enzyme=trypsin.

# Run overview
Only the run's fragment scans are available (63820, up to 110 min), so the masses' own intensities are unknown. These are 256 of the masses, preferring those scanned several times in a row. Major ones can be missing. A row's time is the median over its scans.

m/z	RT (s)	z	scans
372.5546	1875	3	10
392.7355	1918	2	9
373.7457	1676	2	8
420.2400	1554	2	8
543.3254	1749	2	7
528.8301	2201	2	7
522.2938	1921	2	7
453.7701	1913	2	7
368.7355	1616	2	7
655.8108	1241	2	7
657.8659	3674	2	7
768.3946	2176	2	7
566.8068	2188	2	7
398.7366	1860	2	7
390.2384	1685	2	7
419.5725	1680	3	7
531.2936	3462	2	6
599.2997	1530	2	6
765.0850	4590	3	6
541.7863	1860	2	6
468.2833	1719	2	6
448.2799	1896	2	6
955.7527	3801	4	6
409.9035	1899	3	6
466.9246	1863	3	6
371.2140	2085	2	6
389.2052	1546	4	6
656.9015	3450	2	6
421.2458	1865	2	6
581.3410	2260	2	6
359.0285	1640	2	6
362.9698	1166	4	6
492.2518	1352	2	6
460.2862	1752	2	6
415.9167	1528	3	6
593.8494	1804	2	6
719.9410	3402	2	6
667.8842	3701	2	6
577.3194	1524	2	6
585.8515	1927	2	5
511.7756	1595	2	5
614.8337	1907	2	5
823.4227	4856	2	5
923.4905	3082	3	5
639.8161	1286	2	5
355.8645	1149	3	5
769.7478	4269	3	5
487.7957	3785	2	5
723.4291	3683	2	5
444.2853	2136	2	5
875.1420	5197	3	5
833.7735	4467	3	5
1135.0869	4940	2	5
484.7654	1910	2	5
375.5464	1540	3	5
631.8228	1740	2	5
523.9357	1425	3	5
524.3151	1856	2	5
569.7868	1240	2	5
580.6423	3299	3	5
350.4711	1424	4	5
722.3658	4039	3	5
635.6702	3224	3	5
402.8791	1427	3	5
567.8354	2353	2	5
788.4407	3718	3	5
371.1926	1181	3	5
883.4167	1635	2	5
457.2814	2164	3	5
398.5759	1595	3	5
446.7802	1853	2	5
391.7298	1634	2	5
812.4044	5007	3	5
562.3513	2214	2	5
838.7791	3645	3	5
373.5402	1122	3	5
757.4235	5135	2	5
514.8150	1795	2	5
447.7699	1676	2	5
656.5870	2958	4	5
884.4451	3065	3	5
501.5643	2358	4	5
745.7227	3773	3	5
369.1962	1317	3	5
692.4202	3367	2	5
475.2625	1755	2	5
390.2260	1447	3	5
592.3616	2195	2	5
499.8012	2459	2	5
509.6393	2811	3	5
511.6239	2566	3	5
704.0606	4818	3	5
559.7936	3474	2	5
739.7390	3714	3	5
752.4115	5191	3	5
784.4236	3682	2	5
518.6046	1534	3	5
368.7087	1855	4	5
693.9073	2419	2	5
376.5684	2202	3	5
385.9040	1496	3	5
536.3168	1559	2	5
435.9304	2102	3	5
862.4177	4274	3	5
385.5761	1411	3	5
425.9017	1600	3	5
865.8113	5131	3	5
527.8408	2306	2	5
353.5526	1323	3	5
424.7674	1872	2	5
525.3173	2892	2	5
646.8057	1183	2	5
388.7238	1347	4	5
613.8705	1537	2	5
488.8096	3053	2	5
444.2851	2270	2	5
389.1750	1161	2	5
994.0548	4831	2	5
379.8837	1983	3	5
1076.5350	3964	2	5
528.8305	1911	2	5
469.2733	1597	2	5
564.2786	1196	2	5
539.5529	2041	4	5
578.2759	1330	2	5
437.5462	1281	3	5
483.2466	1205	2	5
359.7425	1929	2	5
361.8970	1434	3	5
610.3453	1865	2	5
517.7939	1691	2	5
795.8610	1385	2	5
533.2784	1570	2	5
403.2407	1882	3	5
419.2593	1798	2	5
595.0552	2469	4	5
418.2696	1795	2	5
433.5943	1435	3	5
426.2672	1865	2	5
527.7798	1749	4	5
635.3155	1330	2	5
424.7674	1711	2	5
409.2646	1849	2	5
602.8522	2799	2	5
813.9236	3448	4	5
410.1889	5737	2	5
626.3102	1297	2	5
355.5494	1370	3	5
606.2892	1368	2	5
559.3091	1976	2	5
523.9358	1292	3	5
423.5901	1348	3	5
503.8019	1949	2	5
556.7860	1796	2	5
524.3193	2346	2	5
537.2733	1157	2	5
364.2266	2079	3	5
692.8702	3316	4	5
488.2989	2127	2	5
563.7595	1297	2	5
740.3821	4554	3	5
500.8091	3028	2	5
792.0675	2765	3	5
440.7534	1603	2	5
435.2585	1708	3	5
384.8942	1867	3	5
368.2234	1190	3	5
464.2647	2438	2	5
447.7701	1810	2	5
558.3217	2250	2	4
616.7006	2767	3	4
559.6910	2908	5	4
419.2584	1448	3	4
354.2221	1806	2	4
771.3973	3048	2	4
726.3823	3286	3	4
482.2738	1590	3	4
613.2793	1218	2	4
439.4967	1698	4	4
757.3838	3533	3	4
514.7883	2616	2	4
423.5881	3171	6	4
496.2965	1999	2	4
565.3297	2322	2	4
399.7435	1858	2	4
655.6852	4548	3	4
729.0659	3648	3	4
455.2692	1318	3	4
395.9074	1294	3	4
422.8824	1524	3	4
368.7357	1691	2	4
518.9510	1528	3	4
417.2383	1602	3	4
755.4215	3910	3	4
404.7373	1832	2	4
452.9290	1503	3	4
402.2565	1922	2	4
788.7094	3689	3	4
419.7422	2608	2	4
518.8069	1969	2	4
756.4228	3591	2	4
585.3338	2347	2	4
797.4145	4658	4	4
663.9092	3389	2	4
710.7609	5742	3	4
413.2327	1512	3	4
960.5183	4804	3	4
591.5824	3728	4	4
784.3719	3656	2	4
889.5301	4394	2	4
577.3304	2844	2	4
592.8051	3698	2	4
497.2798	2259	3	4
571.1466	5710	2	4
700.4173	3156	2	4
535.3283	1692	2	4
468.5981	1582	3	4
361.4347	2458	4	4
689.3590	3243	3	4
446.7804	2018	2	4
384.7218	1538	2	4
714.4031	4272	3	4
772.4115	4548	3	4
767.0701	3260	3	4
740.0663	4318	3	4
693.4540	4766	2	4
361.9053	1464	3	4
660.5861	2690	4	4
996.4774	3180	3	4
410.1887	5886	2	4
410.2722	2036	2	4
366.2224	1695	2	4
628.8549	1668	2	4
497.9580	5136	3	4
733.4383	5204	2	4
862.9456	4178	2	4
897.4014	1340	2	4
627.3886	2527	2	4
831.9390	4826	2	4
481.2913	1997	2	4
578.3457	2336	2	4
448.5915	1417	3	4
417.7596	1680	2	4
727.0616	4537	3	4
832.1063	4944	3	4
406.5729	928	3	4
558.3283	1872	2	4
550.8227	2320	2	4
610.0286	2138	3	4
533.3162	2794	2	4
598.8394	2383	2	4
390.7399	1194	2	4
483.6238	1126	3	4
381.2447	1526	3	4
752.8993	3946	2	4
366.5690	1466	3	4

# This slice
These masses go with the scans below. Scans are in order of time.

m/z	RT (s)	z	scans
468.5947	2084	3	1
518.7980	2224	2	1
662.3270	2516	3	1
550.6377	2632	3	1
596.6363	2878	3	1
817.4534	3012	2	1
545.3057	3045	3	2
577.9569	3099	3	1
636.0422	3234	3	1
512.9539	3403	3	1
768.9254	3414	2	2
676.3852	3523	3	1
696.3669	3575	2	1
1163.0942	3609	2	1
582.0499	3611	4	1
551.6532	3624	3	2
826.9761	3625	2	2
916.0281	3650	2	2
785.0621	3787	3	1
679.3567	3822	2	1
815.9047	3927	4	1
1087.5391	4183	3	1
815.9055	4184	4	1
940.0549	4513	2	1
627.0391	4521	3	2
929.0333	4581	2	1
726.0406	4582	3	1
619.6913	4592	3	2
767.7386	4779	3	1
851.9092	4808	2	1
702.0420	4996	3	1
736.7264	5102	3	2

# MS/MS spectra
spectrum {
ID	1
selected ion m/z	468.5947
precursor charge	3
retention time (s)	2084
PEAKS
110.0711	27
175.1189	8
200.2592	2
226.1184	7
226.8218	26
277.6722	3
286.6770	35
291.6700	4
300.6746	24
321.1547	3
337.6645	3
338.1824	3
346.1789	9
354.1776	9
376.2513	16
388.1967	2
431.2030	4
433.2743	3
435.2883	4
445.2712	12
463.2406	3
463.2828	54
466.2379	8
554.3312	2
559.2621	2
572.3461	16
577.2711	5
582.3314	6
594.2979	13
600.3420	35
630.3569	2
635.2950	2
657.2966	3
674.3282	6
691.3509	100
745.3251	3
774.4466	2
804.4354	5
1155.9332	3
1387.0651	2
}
Shortlist:
* (+304.21)-ASHIPQQYR (99%)
Peak identities:
imm(H) 110.0711
y1 175.1189
internal-PQ 226.1184
b3-H2O(2+) 291.6700
b3(2+) 300.6746
y2-NH3 321.1547
y5-NH3(2+) 337.6645
y2 338.1824
y5(2+) 346.1789
internal-PQQ 354.1776
b1 376.2513
a2 435.2883
b2-H2O 445.2712
b2 463.2828
y3 466.2379
a3 572.3461
y4-NH3 577.2711
b3-H2O 582.3314
y4 594.2979
b3 600.3420
y5-NH3 674.3282
y5 691.3509
y6 804.4354

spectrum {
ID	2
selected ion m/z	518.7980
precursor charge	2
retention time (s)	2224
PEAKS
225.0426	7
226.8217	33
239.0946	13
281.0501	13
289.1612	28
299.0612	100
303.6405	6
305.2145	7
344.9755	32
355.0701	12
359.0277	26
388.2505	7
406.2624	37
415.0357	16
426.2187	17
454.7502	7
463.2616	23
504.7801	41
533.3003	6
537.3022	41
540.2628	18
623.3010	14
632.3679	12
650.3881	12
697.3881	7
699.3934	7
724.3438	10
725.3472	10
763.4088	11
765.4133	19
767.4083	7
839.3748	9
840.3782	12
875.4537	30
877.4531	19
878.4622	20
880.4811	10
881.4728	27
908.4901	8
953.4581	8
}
Shortlist:
* (+304.21)-GNGVMVR (25%)
Peak identities:
cleaved tag 305.2145
b3 533.3003
b4 632.3679
b5 763.4088
Further peaks fit a co-eluting peptide: (+304.21)-TMLDTM(+15.99)NHGGR, 3+, precursor 518.26. Ions: y3 289.1612, y4 426.2187, b2 537.3022, y5 540.2628, b3 650.3881, b4 765.4133

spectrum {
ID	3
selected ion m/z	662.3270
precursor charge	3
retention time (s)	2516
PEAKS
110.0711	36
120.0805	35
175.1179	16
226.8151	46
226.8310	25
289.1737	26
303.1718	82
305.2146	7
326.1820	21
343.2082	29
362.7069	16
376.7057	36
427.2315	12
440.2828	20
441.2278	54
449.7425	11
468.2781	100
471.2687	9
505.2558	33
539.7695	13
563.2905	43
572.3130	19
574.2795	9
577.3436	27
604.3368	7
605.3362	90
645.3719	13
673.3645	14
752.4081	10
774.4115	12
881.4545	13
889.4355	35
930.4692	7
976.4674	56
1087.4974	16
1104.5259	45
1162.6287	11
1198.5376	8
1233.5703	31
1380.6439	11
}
Shortlist:
* (+304.21)-YHFEQSS(+27.99)TTTQPAR (85%)
Peak identities:
imm(H) 110.0711
imm(F) 120.0805
y1 175.1179
b2(2+) 303.1718
cleaved tag 305.2146
y3-NH3 326.1820
y3 343.2082
b3(2+) 376.7057
a1 440.2828
b4(2+) 441.2278
b1 468.2781
y4 471.2687
b5(2+) 505.2558
b6-H2O(2+) 539.7695
y5 572.3130
a2 577.3436
b2 605.3362
y6 673.3645
b3 752.4081
y7 774.4115
b4 881.4545
y8 889.4355
y9 976.4674
y10-NH3 1087.4974
y10 1104.5259
y11 1233.5703
y12 1380.6439

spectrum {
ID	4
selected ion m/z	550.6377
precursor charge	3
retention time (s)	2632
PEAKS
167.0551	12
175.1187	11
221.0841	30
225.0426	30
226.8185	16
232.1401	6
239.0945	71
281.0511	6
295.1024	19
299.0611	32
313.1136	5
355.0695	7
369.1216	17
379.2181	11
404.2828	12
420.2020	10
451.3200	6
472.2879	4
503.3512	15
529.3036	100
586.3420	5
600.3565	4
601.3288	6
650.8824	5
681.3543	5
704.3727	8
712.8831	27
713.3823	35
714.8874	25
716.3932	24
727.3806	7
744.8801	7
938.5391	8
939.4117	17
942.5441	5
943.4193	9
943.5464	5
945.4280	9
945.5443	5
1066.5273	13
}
Shortlist:
* (+304.21)-VVPNDREITM(+15.99)R (90%)
Peak identities:
y1 175.1187
b1 404.2828
y4-CH4SO 472.2879
b2 503.3512
precursor-CH4SO(3+) 529.3036
y5-CH4SO 601.3288

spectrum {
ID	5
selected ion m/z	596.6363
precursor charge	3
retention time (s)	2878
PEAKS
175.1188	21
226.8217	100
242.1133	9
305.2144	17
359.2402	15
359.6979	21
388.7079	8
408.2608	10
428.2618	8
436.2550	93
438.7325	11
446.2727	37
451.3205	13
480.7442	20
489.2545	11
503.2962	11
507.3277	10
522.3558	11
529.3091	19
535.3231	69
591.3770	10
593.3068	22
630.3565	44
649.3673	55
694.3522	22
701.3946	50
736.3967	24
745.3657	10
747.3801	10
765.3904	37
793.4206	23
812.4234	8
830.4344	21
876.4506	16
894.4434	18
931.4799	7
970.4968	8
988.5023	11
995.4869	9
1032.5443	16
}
Shortlist:
* (+304.21)-MVNSGTEATM(+15.99)SAIR (99%)
Peak identities:
y1 175.1188
cleaved tag 305.2144
y3 359.2402
a1 408.2608
y4-H2O 428.2618
b1 436.2550
y4 446.2727
a2 507.3277
y5-CH4SO 529.3091
b2 535.3231
y5 593.3068
y6-CH4SO 630.3565
b3 649.3673
y6 694.3522
y7-CH4SO 701.3946
b4 736.3967
y7-H2O 747.3801
y7 765.3904
b5 793.4206
y8-CH4SO 830.4344
b6-H2O 876.4506
y8 894.4434
y9-CH4SO 931.4799
y10-CH4SO 988.5023
y9 995.4869

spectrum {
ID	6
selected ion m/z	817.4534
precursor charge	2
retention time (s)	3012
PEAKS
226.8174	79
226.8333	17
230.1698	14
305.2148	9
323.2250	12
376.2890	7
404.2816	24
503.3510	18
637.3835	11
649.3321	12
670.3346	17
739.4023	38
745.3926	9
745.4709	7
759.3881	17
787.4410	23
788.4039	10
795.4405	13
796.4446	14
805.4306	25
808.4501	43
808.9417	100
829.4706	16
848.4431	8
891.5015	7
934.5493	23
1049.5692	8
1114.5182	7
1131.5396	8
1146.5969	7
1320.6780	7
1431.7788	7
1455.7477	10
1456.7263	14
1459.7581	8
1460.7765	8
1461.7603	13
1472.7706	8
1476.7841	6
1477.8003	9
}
Shortlist:
* (+304.21)-VVPNDREITMR (90%)
Peak identities:
cleaved tag 305.2148
a1 376.2890
b1 404.2816
b2 503.3510
y5 649.3321
y6-NH3 788.4039
y6 805.4306
precursor-H2O(2+) 808.4501
precursor-NH3(2+) 808.9417
b5 829.4706
y9-NH3 1114.5182

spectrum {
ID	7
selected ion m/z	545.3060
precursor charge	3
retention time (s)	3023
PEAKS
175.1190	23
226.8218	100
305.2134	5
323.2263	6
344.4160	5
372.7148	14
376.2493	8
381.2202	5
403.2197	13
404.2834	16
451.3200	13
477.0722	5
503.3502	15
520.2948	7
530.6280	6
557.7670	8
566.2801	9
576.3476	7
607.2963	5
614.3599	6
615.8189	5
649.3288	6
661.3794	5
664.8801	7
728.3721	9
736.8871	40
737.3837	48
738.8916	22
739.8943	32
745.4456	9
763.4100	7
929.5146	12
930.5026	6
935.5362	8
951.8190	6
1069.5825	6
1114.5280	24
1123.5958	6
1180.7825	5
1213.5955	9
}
Same neutral mass as scan 6, at another charge and at about the same time. Shared peaks include scan 6's b1, b2 and y5.
Shortlist:
* (+304.21)-VVPNDREITMR (99%)
Peak identities:
y1 175.1190
cleaved tag 305.2134
y6(2+) 403.2197
b1 404.2834
b2 503.3502
y4 520.2948
y9-NH3(2+) 557.7670
y9(2+) 566.2801
y10-NH3(2+) 607.2963
b8(2+) 614.3599
y10(2+) 615.8189
y5 649.3288
b9(2+) 664.8801
y9-NH3 1114.5280
y10-NH3 1213.5955

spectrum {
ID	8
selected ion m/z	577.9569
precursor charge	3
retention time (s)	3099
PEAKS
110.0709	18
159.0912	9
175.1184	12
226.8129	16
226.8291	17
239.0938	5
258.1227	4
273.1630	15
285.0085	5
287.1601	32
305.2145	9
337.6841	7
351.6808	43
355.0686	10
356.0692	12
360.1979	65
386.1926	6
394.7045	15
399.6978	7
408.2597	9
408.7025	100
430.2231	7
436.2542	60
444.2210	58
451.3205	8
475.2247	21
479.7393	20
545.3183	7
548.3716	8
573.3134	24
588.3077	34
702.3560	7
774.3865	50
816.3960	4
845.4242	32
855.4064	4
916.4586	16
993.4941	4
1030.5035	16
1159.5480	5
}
Shortlist:
* (+304.21)-MHENAAWLDGQR (99%)
Peak identities:
imm(H) 110.0709
imm(W) 159.0912
y1 175.1184
internal-AW 258.1227
b2(2+) 287.1601
cleaved tag 305.2145
b3(2+) 351.6808
y3 360.1979
b4-H2O(2+) 399.6978
a1 408.2597
b4(2+) 408.7025
b1 436.2542
b5(2+) 444.2210
y4 475.2247
b6(2+) 479.7393
a2 545.3183
b2 573.3134
y5 588.3077
b3 702.3560
y6 774.3865
b4 816.3960
y7 845.4242
y8 916.4586
y9 1030.5035
y10 1159.5480

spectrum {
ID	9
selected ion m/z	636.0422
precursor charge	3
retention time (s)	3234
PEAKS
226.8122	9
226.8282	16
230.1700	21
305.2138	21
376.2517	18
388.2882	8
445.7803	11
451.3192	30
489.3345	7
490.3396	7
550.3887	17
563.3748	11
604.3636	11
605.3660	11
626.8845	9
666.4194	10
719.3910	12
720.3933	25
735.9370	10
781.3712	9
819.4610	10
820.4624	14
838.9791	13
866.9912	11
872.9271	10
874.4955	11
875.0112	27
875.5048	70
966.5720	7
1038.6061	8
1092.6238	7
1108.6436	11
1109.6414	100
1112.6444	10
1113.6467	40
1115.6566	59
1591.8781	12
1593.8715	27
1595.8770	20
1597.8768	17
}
Shortlist:
* (+304.21)-MTQ(+0.98)DELK(+304.21)K(+304.21) (45%)
Peak identities:
cleaved tag 305.2138
y1 451.3192
y3-NH3(2+) 490.3396
y4(2+) 563.3748
b7-H2O(2+) 719.3910
y7(2+) 735.9370
b4 781.3712

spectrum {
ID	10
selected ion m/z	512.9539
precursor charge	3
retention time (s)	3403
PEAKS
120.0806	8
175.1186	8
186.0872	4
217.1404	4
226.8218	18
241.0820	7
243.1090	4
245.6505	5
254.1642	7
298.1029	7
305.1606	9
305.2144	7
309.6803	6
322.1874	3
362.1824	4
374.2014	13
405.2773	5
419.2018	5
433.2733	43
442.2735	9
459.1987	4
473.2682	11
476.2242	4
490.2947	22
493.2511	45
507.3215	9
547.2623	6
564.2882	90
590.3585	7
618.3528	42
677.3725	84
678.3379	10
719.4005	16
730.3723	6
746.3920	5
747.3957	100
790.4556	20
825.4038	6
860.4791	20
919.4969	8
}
Shortlist:
* (+304.21)-QGQEIIAGNFR (99%)
Peak identities:
imm(F) 120.0806
y1 175.1186
internal-GQ 186.0872
internal-AGN 243.1090
y2-NH3 305.1606
cleaved tag 305.2144
y2 322.1874
a1 405.2773
y3-NH3 419.2018
b1 433.2733
b2-NH3 473.2682
y4-NH3 476.2242
b2 490.2947
y4 493.2511
y5-NH3 547.2623
y5 564.2882
a3 590.3585
b3 618.3528
y6 677.3725
a4 719.4005
b4-NH3 730.3723
b4 747.3957
y7 790.4556
b5 860.4791
y8 919.4969

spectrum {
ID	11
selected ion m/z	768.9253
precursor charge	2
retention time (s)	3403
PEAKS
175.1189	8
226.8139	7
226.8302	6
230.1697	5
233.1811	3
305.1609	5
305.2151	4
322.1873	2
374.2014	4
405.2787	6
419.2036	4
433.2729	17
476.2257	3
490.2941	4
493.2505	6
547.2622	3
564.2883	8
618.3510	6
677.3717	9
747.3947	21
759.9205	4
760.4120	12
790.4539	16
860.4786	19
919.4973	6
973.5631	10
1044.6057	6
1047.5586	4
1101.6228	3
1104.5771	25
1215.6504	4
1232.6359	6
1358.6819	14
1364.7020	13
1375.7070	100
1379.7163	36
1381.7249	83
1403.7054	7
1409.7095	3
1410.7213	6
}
The same neutral mass as scan 10, in a different charge state and at about the same time. Shared peaks include that scan's b5, y1, y2, y4, y5, y6, y7 and y8.
Shortlist:
* (+304.21)-QGQEIIAGNFR (99%)
Peak identities:
y1 175.1189
y2-NH3 305.1609
cleaved tag 305.2151
y2 322.1873
a1 405.2787
y3-NH3 419.2036
b1 433.2729
y4-NH3 476.2257
b2 490.2941
y4 493.2505
y5-NH3 547.2622
y5 564.2883
b3 618.3510
y6 677.3717
b4 747.3947
precursor-H2O(2+) 759.9205
precursor-NH3(2+) 760.4120
y7 790.4539
b5 860.4786
y8 919.4973
b6 973.5631
b7 1044.6057
y9 1047.5586
b8 1101.6228
y10 1104.5771

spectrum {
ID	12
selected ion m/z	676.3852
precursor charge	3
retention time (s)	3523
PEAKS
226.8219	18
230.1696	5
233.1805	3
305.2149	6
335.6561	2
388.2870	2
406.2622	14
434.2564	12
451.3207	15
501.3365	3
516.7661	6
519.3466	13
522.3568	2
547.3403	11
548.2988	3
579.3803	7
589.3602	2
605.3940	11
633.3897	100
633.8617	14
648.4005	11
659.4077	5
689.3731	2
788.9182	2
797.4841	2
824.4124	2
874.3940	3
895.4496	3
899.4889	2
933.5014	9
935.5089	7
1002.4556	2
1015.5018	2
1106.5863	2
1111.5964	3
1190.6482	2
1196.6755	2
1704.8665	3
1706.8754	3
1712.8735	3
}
Shortlist:
* (+304.21)-EERPTDVVFAGAK(+304.21) (99%)
Peak identities:
cleaved tag 305.2149
a1 406.2622
b1 434.2564
y1 451.3207
b6(2+) 516.7661
y2 522.3568
y3 579.3803
y4-NH3 633.3897
b9(2+) 689.3731
b12(2+) 788.9182
y5 797.4841
b5-H2O 899.4889
b6-NH3 1015.5018

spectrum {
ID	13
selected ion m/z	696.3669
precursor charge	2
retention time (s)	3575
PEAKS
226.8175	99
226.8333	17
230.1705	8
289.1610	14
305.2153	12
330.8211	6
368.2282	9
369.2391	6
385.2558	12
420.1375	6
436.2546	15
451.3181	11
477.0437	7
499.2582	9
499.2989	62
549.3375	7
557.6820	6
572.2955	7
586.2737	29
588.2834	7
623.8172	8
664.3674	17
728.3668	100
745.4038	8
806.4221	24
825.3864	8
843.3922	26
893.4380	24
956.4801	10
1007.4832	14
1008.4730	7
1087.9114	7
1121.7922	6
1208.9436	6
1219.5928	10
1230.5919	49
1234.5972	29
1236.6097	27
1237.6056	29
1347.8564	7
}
Shortlist:
* (+304.21)-MLDGGDNPLR (99%)
Peak identities:
cleaved tag 305.2153
y3-NH3 368.2282
y3 385.2558
b1 436.2546
y4 499.2989
b2 549.3375
b3 664.3674
y7 728.3668
y8-H2O 825.3864
y8 843.3922
b6 893.4380
y9 956.4801
b7 1007.4832

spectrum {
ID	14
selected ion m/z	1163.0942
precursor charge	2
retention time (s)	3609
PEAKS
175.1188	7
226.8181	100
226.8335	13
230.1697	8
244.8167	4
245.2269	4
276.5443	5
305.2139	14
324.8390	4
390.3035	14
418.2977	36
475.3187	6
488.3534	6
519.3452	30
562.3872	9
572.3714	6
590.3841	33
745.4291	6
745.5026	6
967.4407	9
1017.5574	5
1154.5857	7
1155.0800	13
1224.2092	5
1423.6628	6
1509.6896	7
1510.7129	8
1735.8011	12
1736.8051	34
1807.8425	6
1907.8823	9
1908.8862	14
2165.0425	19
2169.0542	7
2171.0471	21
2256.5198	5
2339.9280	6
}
Shortlist:
* (+304.21)-LTAPESNLEVSYQNYHR (90%)
Peak identities:
y1 175.1188
cleaved tag 305.2139
a1 390.3035
b1 418.2977
b2 519.3452
a3 562.3872
b3-H2O 572.3714
b3 590.3841
y7 967.4407
b7 1017.5574
precursor-NH3(2+) 1154.5857
precursor-NH3(2+)+i 1155.0800
y12 1509.6896
y14 1735.8011
y16 1907.8823
y16+i 1908.8862

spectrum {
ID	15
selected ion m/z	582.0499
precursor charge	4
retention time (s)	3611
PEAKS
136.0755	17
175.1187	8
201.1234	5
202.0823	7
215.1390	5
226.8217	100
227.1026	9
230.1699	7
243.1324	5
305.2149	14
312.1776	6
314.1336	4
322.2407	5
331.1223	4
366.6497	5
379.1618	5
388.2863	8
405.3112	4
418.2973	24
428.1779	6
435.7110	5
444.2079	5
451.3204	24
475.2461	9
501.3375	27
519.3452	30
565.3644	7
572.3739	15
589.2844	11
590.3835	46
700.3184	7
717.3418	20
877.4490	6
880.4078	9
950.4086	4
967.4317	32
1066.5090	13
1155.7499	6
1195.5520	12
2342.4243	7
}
The same neutral mass as scan 14, in a different charge state and at about the same time. Shared peaks include that scan's b1, b2, b3, y1 and y7.
Shortlist:
* (+304.21)-LTAPESNLEVSYQNYHR (99%)
Peak identities:
imm(Y) 136.0755
y1 175.1187
internal-SN 202.0823
internal-LE-CO 215.1390
internal-PE 227.1026
internal-LE 243.1324
cleaved tag 305.2149
y2 312.1776
internal-PES 314.1336
internal-ESN 331.1223
internal-SYQ 379.1618
b1 418.2973
internal-PESN 428.1779
internal-ESNL 444.2079
y3 475.2461
b2-H2O 501.3375
b2 519.3452
b3-H2O 572.3739
y4 589.2844
b3 590.3835
y5-NH3 700.3184
y5 717.3418
y6 880.4078
y7-NH3 950.4086
y7 967.4317
y8 1066.5090
y9 1195.5520

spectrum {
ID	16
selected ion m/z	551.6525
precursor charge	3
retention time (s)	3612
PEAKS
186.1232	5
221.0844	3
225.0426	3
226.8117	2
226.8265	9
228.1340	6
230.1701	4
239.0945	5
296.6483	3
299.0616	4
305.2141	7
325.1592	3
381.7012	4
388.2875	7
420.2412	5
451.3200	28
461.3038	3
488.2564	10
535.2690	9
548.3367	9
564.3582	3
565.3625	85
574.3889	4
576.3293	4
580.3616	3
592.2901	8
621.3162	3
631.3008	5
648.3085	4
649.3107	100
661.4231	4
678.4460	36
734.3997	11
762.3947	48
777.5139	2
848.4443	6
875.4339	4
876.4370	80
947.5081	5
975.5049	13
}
Shortlist:
* (+304.21)-DDGGLNVINK(+304.21) (80%)
* (+304.21)-DDGGLNVLNK(+304.21) (20%)
Leucine and isoleucine cannot be told apart here.
Peak identities (top candidate):
internal-LN 228.1340
cleaved tag 305.2141
b1 420.2412
y1 451.3200
b2 535.2690
y2-NH3 548.3367
y2 565.3625
b3 592.2901
a4 621.3162
b4-H2O 631.3008
b4 649.3107
y3-NH3 661.4231
y3 678.4460
a5 734.3997
b5 762.3947
y4 777.5139
a6 848.4443
b6 876.4370
a7 947.5081
b7 975.5049

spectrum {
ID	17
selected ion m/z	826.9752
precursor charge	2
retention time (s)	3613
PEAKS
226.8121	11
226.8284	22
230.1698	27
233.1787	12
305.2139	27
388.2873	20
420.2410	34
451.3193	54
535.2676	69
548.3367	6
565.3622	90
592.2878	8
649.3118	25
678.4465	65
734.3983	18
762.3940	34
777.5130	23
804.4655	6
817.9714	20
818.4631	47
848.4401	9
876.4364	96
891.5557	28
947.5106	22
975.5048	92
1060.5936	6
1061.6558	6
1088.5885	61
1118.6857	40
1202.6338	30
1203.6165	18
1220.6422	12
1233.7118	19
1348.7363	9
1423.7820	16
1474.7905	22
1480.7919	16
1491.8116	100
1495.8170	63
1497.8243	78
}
Shortlist:
* (+304.21)-DDGGLNVINK(+304.21) (80%)
* (+304.21)-DDGGLNVLNK(+304.21) (20%)
Leucine and isoleucine cannot be told apart here.
Peak identities (top candidate):
cleaved tag 305.2139
b1 420.2410
y1 451.3193
b2 535.2676
y2-NH3 548.3367
y2 565.3622
b3 592.2878
b4 649.3118
y3 678.4465
a5 734.3983
b5 762.3940
y4 777.5130
precursor-H2O(2+) 817.9714
precursor-NH3(2+) 818.4631
a6 848.4401
b6 876.4364
y5 891.5557
a7 947.5106
b7 975.5048
a8 1060.5936
y7 1061.6558
b8 1088.5885
y8 1118.6857
b9 1202.6338
y9 1233.7118

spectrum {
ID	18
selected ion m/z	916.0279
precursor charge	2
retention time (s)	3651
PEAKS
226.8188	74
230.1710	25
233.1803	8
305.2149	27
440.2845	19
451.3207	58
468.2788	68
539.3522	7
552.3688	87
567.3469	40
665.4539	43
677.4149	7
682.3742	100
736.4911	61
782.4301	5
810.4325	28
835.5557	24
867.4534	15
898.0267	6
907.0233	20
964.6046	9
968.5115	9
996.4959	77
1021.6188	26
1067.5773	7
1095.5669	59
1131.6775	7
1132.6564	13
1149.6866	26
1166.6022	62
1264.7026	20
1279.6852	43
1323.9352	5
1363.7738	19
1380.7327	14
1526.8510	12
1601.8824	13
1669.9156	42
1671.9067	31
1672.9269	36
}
Shortlist:
* (+304.21)-YVDQGEVAITK(+304.21) (99%)
Peak identities:
cleaved tag 305.2149
a1 440.2845
y1 451.3207
b1 468.2788
a2 539.3522
y2 552.3688
b2 567.3469
y3 665.4539
b3 682.3742
y4 736.4911
b4 810.4325
y5 835.5557
b5 867.4534
precursor-H2O(2+) 907.0233
y6 964.6046
b6 996.4959
y7 1021.6188
a7 1067.5773
b7 1095.5669
y8-H2O 1131.6775
y8-NH3 1132.6564
y8 1149.6866
b8 1166.6022
y9 1264.7026
b9 1279.6852
y10 1363.7738
b10 1380.7327

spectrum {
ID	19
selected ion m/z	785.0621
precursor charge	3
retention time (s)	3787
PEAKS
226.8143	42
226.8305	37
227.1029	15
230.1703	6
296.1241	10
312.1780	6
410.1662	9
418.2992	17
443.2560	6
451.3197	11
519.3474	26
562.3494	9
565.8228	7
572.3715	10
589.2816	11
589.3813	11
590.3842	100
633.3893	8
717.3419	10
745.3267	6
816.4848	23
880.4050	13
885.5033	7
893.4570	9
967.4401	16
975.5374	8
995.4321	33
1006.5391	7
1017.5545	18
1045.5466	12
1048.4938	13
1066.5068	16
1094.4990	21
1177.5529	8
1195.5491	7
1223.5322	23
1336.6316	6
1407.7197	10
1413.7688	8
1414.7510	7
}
Relative to scan 14, this peptide measures about 27.99 Da heavier. The peaks in common include that scan's b1, b2, b3 and b7. Moved by the same mass: scan 14's y7 to 995.4321.
Shortlist:
* (+304.21)-LTAPESNLEVS(+27.99)YQNYHR (80%)
Peak identities:
internal-PE 227.1029
y2 312.1780
b1 418.2992
b2 519.3474
b3-H2O 572.3715
y4 589.2816
b3 590.3842
y5 717.3419
b5 816.4848
y6 880.4050
b6-H2O 885.5033
y7 995.4321
b7 1017.5545
y8 1094.4990
y9 1223.5322
y10 1336.6316

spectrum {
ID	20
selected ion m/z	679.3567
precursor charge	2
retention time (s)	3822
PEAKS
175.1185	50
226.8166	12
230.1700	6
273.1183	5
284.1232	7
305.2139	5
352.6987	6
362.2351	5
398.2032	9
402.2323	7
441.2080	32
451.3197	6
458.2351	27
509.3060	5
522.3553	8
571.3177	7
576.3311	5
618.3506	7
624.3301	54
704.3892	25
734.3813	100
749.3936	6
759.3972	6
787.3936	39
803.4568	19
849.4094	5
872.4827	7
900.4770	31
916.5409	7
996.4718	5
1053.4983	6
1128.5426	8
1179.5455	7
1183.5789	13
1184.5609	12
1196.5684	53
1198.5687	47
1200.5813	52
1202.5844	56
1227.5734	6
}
Shortlist:
* (+304.21)-GFDYLPADR (99%)
Peak identities:
y1 175.1185
y2-NH3 273.1183
internal-PAD 284.1232
cleaved tag 305.2139
b1 362.2351
y4-NH3 441.2080
y4 458.2351
b2 509.3060
y5 571.3177
b3 624.3301
y6 734.3813
a4 759.3972
b4 787.3936
y7 849.4094
a5 872.4827
b5 900.4770
y8 996.4718

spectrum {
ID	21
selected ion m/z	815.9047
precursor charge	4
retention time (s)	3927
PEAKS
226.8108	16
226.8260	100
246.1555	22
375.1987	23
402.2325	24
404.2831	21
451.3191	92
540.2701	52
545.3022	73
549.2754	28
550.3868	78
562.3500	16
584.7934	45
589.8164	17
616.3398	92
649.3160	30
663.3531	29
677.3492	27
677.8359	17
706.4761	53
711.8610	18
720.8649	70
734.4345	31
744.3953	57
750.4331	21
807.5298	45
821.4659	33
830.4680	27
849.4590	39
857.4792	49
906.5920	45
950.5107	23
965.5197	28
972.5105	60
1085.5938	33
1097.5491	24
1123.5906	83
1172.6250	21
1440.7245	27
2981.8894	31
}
Shortlist:
* (+304.21)-VGTSTAGSGM(+15.99)TFSPSQNGTSLDLQAGLEAR (90%)
Peak identities:
y2 246.1555
y3 375.1987
b1 404.2831
y5 545.3022
b3 562.3500
y6 616.3398
y7 744.3953
b5 750.4331
b6 821.4659
y8 857.4792
b8 965.5197
y9 972.5105
y10 1085.5938
y11 1172.6250
b13-CH4SO 1440.7245
Further peaks fit a co-eluting peptide: (+304.21)-SQTLDTM(+15.99)AEGSVVTGVVK(+304.21), 3+, precursor 816.12. Ions: y1 451.3191, y2 550.3868, y4 706.4761, b4 734.4345, y5 807.5298, b5 849.4590, y6 906.5920, b6 950.5107, b7 1097.5491

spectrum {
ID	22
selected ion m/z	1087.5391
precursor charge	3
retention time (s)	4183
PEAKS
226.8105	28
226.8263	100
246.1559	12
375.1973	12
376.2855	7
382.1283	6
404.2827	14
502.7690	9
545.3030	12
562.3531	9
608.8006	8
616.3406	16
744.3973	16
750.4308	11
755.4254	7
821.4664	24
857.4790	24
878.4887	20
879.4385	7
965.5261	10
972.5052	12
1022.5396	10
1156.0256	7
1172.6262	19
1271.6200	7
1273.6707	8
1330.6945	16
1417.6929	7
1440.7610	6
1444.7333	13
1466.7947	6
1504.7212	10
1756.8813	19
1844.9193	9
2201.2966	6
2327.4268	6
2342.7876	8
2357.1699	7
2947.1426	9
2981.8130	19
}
The same neutral mass as scan 21, at another charge, but 4 min later. Shared peaks include that scan's y2, y3, y5, y6, y7, y8, y9 and y11.
Shortlist:
* (+304.21)-VGTSTAGSGM(+15.99)TFSPSQNGTSLDLQAGLEAR (99%)
Peak identities:
y2 246.1559
y3 375.1973
a1 376.2855
b1 404.2827
y5 545.3030
b3 562.3531
y6 616.3406
y7 744.3973
b5 750.4308
b6 821.4664
y8 857.4790
b7 878.4887
b8 965.5261
y9 972.5052
b9 1022.5396
y11 1172.6262
y12 1273.6707
y13 1330.6945
b12 1417.6929
y14 1444.7333
b13 1504.7212
y17 1756.8813

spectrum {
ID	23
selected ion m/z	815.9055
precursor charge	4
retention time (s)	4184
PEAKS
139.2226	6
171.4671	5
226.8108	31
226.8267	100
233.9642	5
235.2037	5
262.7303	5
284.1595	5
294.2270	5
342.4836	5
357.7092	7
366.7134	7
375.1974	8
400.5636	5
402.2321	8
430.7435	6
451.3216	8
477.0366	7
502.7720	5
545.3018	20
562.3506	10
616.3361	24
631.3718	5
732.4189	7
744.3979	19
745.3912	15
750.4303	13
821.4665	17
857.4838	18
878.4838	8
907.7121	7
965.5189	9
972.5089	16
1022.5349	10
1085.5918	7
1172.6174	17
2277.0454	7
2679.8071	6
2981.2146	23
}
Same neutral mass as scan 22, at another charge and at about the same time. Shared peaks include scan 22's b9, y3, y5, y6, y7, y8, y9 and y11.
Shortlist:
* (+304.21)-VGTSTAGSGM(+15.99)TFSPSQNGTSLDLQAGLEAR (90%)
Peak identities:
y3 375.1974
y5 545.3018
b3 562.3506
y6 616.3361
b4-H2O 631.3718
b5-H2O 732.4189
y7 744.3979
b5 750.4303
b6 821.4665
y8 857.4838
b7 878.4838
b8 965.5189
y9 972.5089
b9 1022.5349
y10 1085.5918
y11 1172.6174

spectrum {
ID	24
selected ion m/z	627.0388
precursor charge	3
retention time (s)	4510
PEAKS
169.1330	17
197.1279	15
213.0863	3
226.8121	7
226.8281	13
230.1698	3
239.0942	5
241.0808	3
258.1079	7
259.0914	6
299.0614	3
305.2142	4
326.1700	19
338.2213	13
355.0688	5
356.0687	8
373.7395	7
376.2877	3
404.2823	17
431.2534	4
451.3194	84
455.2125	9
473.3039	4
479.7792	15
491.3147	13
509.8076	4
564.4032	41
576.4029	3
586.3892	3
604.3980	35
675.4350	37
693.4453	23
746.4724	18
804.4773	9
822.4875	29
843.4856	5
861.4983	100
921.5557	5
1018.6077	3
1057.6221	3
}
Shortlist:
* (+304.21)-VSLAADPVEEIK(+304.21) (99%)
Peak identities:
internal-PV-CO 169.1330
internal-PV 197.1279
internal-DP 213.0863
internal-EE-H2O 241.0808
internal-AAD 258.1079
internal-EE 259.0914
cleaved tag 305.2142
internal-PVE 326.1700
y3-H2O(2+) 338.2213
a1 376.2877
b1 404.2823
y1 451.3194
internal-PVEE 455.2125
b2-H2O 473.3039
b2 491.3147
y6(2+) 509.8076
y2 564.4032
a3 576.4029
b3-H2O 586.3892
b3 604.3980
b4 675.4350
y3 693.4453
b5 746.4724
y4-H2O 804.4773
y4 822.4875
b6-H2O 843.4856
b6 861.4983
y5 921.5557
y6 1018.6077
b8 1057.6221

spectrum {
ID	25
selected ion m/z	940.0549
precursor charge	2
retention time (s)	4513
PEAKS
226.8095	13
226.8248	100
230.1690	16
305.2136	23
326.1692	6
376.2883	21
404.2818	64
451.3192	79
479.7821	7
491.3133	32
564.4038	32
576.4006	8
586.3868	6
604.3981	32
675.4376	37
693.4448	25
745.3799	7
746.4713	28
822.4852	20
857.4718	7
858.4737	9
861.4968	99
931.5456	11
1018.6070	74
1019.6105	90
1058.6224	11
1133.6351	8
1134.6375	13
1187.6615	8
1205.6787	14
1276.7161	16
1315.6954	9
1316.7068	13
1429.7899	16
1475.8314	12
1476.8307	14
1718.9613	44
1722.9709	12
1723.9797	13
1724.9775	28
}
Same neutral mass as scan 24, in a different charge state and at about the same time. The peaks in common include that scan's b4, b5, b6, y1, y2, y3, y4 and y6.
Shortlist:
* (+304.21)-VSLAADPVEEIK(+304.21) (99%)
Peak identities:
cleaved tag 305.2136
internal-PVE 326.1692
a1 376.2883
b1 404.2818
y1 451.3192
b2 491.3133
y2 564.4038
a3 576.4006
b3-H2O 586.3868
b3 604.3981
b4 675.4376
y3 693.4448
b5 746.4713
y4 822.4852
b6 861.4968
precursor-NH3(2+) 931.5456
y6 1018.6070
y6+i 1019.6105
y7 1133.6351
b10 1315.6954
b10+i 1316.7068
y11 1475.8314
y11+i 1476.8307

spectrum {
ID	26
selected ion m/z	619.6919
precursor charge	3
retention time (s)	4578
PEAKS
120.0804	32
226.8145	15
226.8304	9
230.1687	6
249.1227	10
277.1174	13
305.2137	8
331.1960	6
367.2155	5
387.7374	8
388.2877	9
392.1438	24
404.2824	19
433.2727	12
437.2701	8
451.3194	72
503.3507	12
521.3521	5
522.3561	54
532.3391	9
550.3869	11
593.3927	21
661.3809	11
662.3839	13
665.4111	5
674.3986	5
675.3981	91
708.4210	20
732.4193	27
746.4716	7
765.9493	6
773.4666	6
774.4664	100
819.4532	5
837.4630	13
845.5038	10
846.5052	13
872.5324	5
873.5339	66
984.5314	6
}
Shortlist:
* (+304.21)-VVGDVVFEDAAK(+304.21) (99%)
Peak identities:
imm(F) 120.0804
internal-FE-CO 249.1227
internal-FE 277.1174
cleaved tag 305.2137
internal-FED 392.1438
b1 404.2824
y1 451.3194
b2 503.3507
y2 522.3561
y3 593.3927
b4 675.3981
y4 708.4210
a5 746.4716
b5 774.4664
y5-H2O 819.4532
y5 837.4630
b6 873.5339
y6 984.5314

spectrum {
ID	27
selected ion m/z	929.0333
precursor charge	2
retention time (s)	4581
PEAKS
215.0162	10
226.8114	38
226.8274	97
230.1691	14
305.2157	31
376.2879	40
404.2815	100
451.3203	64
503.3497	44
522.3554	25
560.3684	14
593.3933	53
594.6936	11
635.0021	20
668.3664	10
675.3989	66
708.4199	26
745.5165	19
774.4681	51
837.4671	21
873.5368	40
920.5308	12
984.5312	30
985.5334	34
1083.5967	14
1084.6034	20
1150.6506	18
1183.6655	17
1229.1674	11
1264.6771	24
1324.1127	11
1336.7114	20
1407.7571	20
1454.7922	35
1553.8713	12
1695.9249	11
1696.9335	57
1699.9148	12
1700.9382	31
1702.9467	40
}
Same neutral mass as scan 26, at another charge and at about the same time. Shared peaks include scan 26's b5, b6, y1, y2, y3, y4, y5 and y6.
Shortlist:
* (+304.21)-VVGDVVFEDAAK(+304.21) (99%)
Peak identities:
cleaved tag 305.2157
a1 376.2879
b1 404.2815
y1 451.3203
b2 503.3497
y2 522.3554
b3 560.3684
y3 593.3933
b4 675.3989
y4 708.4199
b5 774.4681
y5 837.4671
b6 873.5368
precursor-NH3(2+) 920.5308
y6 984.5312
y6+i 985.5334
y7 1083.5967
b9 1264.6771
y10-H2O 1336.7114

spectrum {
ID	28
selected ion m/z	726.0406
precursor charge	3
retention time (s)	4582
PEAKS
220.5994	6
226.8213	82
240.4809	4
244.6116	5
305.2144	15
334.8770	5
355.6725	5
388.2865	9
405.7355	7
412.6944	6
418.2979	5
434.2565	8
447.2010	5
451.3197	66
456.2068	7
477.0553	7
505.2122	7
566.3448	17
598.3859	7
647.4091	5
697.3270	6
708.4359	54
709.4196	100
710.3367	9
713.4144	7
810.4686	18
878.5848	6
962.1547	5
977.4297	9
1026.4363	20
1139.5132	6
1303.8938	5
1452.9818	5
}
Shortlist:
* (+304.21)-EEM(+15.99)NSDLLNPFDK(+304.21) (99%)
Peak identities:
cleaved tag 305.2144
y4(2+) 405.7355
b1 434.2565
y1 451.3197
y2 566.3448
b3 710.3367
y3 713.4144
y4 810.4686
b6 1026.4363
b7 1139.5132

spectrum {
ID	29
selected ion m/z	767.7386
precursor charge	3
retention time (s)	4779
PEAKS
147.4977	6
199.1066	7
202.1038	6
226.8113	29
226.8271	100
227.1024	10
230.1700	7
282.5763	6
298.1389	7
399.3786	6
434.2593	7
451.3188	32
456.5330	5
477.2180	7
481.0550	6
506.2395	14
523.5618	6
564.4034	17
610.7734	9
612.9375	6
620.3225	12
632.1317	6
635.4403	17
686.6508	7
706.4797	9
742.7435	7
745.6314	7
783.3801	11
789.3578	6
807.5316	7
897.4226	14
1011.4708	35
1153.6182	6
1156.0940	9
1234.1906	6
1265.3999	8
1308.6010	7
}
Shortlist:
* (+304.21)-EADYNNPEAWTAALK(+304.21) (99%)
Peak identities:
internal-PEA 298.1389
b1 434.2593
y1 451.3188
y2 564.4034
b3 620.3225
y3 635.4403
y4 706.4797
b4 783.3801
y5 807.5316
b5 897.4226
b6 1011.4708
b9 1308.6010

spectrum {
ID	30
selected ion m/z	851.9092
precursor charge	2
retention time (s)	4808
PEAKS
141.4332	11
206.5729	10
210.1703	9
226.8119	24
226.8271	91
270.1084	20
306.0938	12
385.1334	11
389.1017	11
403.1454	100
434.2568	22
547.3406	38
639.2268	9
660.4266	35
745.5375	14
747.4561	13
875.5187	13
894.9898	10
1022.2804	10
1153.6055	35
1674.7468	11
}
Shortlist:
* (+304.21)-ELLSQYDFPGDD (99%)
Peak identities:
internal-PGD 270.1084
y3 306.0938
y4-H2O 385.1334
y4 403.1454
b1 434.2568
b2 547.3406
b3 660.4266
b4 747.4561
b5 875.5187
b7 1153.6055

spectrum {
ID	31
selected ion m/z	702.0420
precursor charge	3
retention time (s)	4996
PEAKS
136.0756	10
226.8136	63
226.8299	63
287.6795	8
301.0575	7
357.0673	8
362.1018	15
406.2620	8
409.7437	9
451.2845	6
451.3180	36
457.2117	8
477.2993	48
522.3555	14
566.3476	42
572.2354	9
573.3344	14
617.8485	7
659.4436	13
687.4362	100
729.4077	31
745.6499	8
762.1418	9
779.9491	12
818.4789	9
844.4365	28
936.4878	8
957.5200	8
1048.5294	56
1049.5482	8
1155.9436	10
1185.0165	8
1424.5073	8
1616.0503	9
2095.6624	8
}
Shortlist:
* (+304.21)-TAPLMDDVLDYDK(+304.21) (99%)
Peak identities:
imm(Y) 136.0756
internal-MDD 362.1018
b1 406.2620
y1 451.3180
internal-PLMD 457.2117
b2 477.2993
y2 566.3476
internal-PLMDD 572.2354
a4 659.4436
b4 687.4362
y3 729.4077
b5 818.4789
y4 844.4365
y5 957.5200
b7 1048.5294

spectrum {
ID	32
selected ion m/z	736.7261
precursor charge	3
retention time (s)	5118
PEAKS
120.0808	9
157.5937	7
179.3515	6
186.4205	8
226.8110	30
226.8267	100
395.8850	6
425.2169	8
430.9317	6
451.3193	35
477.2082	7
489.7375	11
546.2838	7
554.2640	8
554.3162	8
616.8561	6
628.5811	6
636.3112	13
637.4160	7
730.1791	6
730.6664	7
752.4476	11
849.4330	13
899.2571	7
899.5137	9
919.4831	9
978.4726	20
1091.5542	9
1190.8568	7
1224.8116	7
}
Shortlist:
* (+304.21)-DSEVNELFAFDSVK(+304.21) (99%)
Peak identities:
imm(F) 120.0808
y1 451.3193
b3 636.3112
y3 637.4160
y4 752.4476
b5 849.4330
y5 899.5137
b6 978.4726
b7 1091.5542

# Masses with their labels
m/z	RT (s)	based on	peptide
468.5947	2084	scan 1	(+304.21)-ASHIPQQYR
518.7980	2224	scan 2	(+304.21)-GNGVMVR (only a guess)
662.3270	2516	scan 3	(+304.21)-YHFEQSS(+27.99)TTTQPAR
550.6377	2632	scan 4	(+304.21)-VVPNDREITM(+15.99)R
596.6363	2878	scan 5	(+304.21)-MVNSGTEATM(+15.99)SAIR
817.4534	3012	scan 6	(+304.21)-VVPNDREITMR
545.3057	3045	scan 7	(+304.21)-VVPNDREITMR
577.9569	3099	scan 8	(+304.21)-MHENAAWLDGQR
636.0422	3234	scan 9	(+304.21)-MTQ(+0.98)DELK(+304.21)K(+304.21) (only a guess)
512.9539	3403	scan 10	(+304.21)-QGQEIIAGNFR
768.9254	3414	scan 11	(+304.21)-QGQEIIAGNFR
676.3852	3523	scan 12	(+304.21)-EERPTDVVFAGAK(+304.21)
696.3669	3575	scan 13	(+304.21)-MLDGGDNPLR
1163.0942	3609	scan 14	(+304.21)-LTAPESNLEVSYQNYHR
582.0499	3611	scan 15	(+304.21)-LTAPESNLEVSYQNYHR
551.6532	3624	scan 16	(+304.21)-DDGGLNVINK(+304.21) (I or L uncertain)
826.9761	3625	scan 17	(+304.21)-DDGGLNVINK(+304.21) (I or L uncertain)
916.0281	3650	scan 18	(+304.21)-YVDQGEVAITK(+304.21)
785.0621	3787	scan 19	(+304.21)-LTAPESNLEVS(+27.99)YQNYHR (uncertain)
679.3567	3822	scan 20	(+304.21)-GFDYLPADR
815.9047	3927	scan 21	(+304.21)-VGTSTAGSGM(+15.99)TFSPSQNGTSLDLQAGLEAR
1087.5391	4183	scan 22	(+304.21)-VGTSTAGSGM(+15.99)TFSPSQNGTSLDLQAGLEAR
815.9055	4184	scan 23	(+304.21)-VGTSTAGSGM(+15.99)TFSPSQNGTSLDLQAGLEAR
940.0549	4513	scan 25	(+304.21)-VSLAADPVEEIK(+304.21)
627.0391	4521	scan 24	(+304.21)-VSLAADPVEEIK(+304.21)
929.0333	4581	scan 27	(+304.21)-VVGDVVFEDAAK(+304.21)
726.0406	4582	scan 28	(+304.21)-EEM(+15.99)NSDLLNPFDK(+304.21)
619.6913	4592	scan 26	(+304.21)-VVGDVVFEDAAK(+304.21)
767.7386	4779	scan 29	(+304.21)-EADYNNPEAWTAALK(+304.21)
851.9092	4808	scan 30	(+304.21)-ELLSQYDFPGDD
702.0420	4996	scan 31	(+304.21)-TAPLMDDVLDYDK(+304.21)
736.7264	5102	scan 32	(+304.21)-DSEVNELFAFDSVK(+304.21)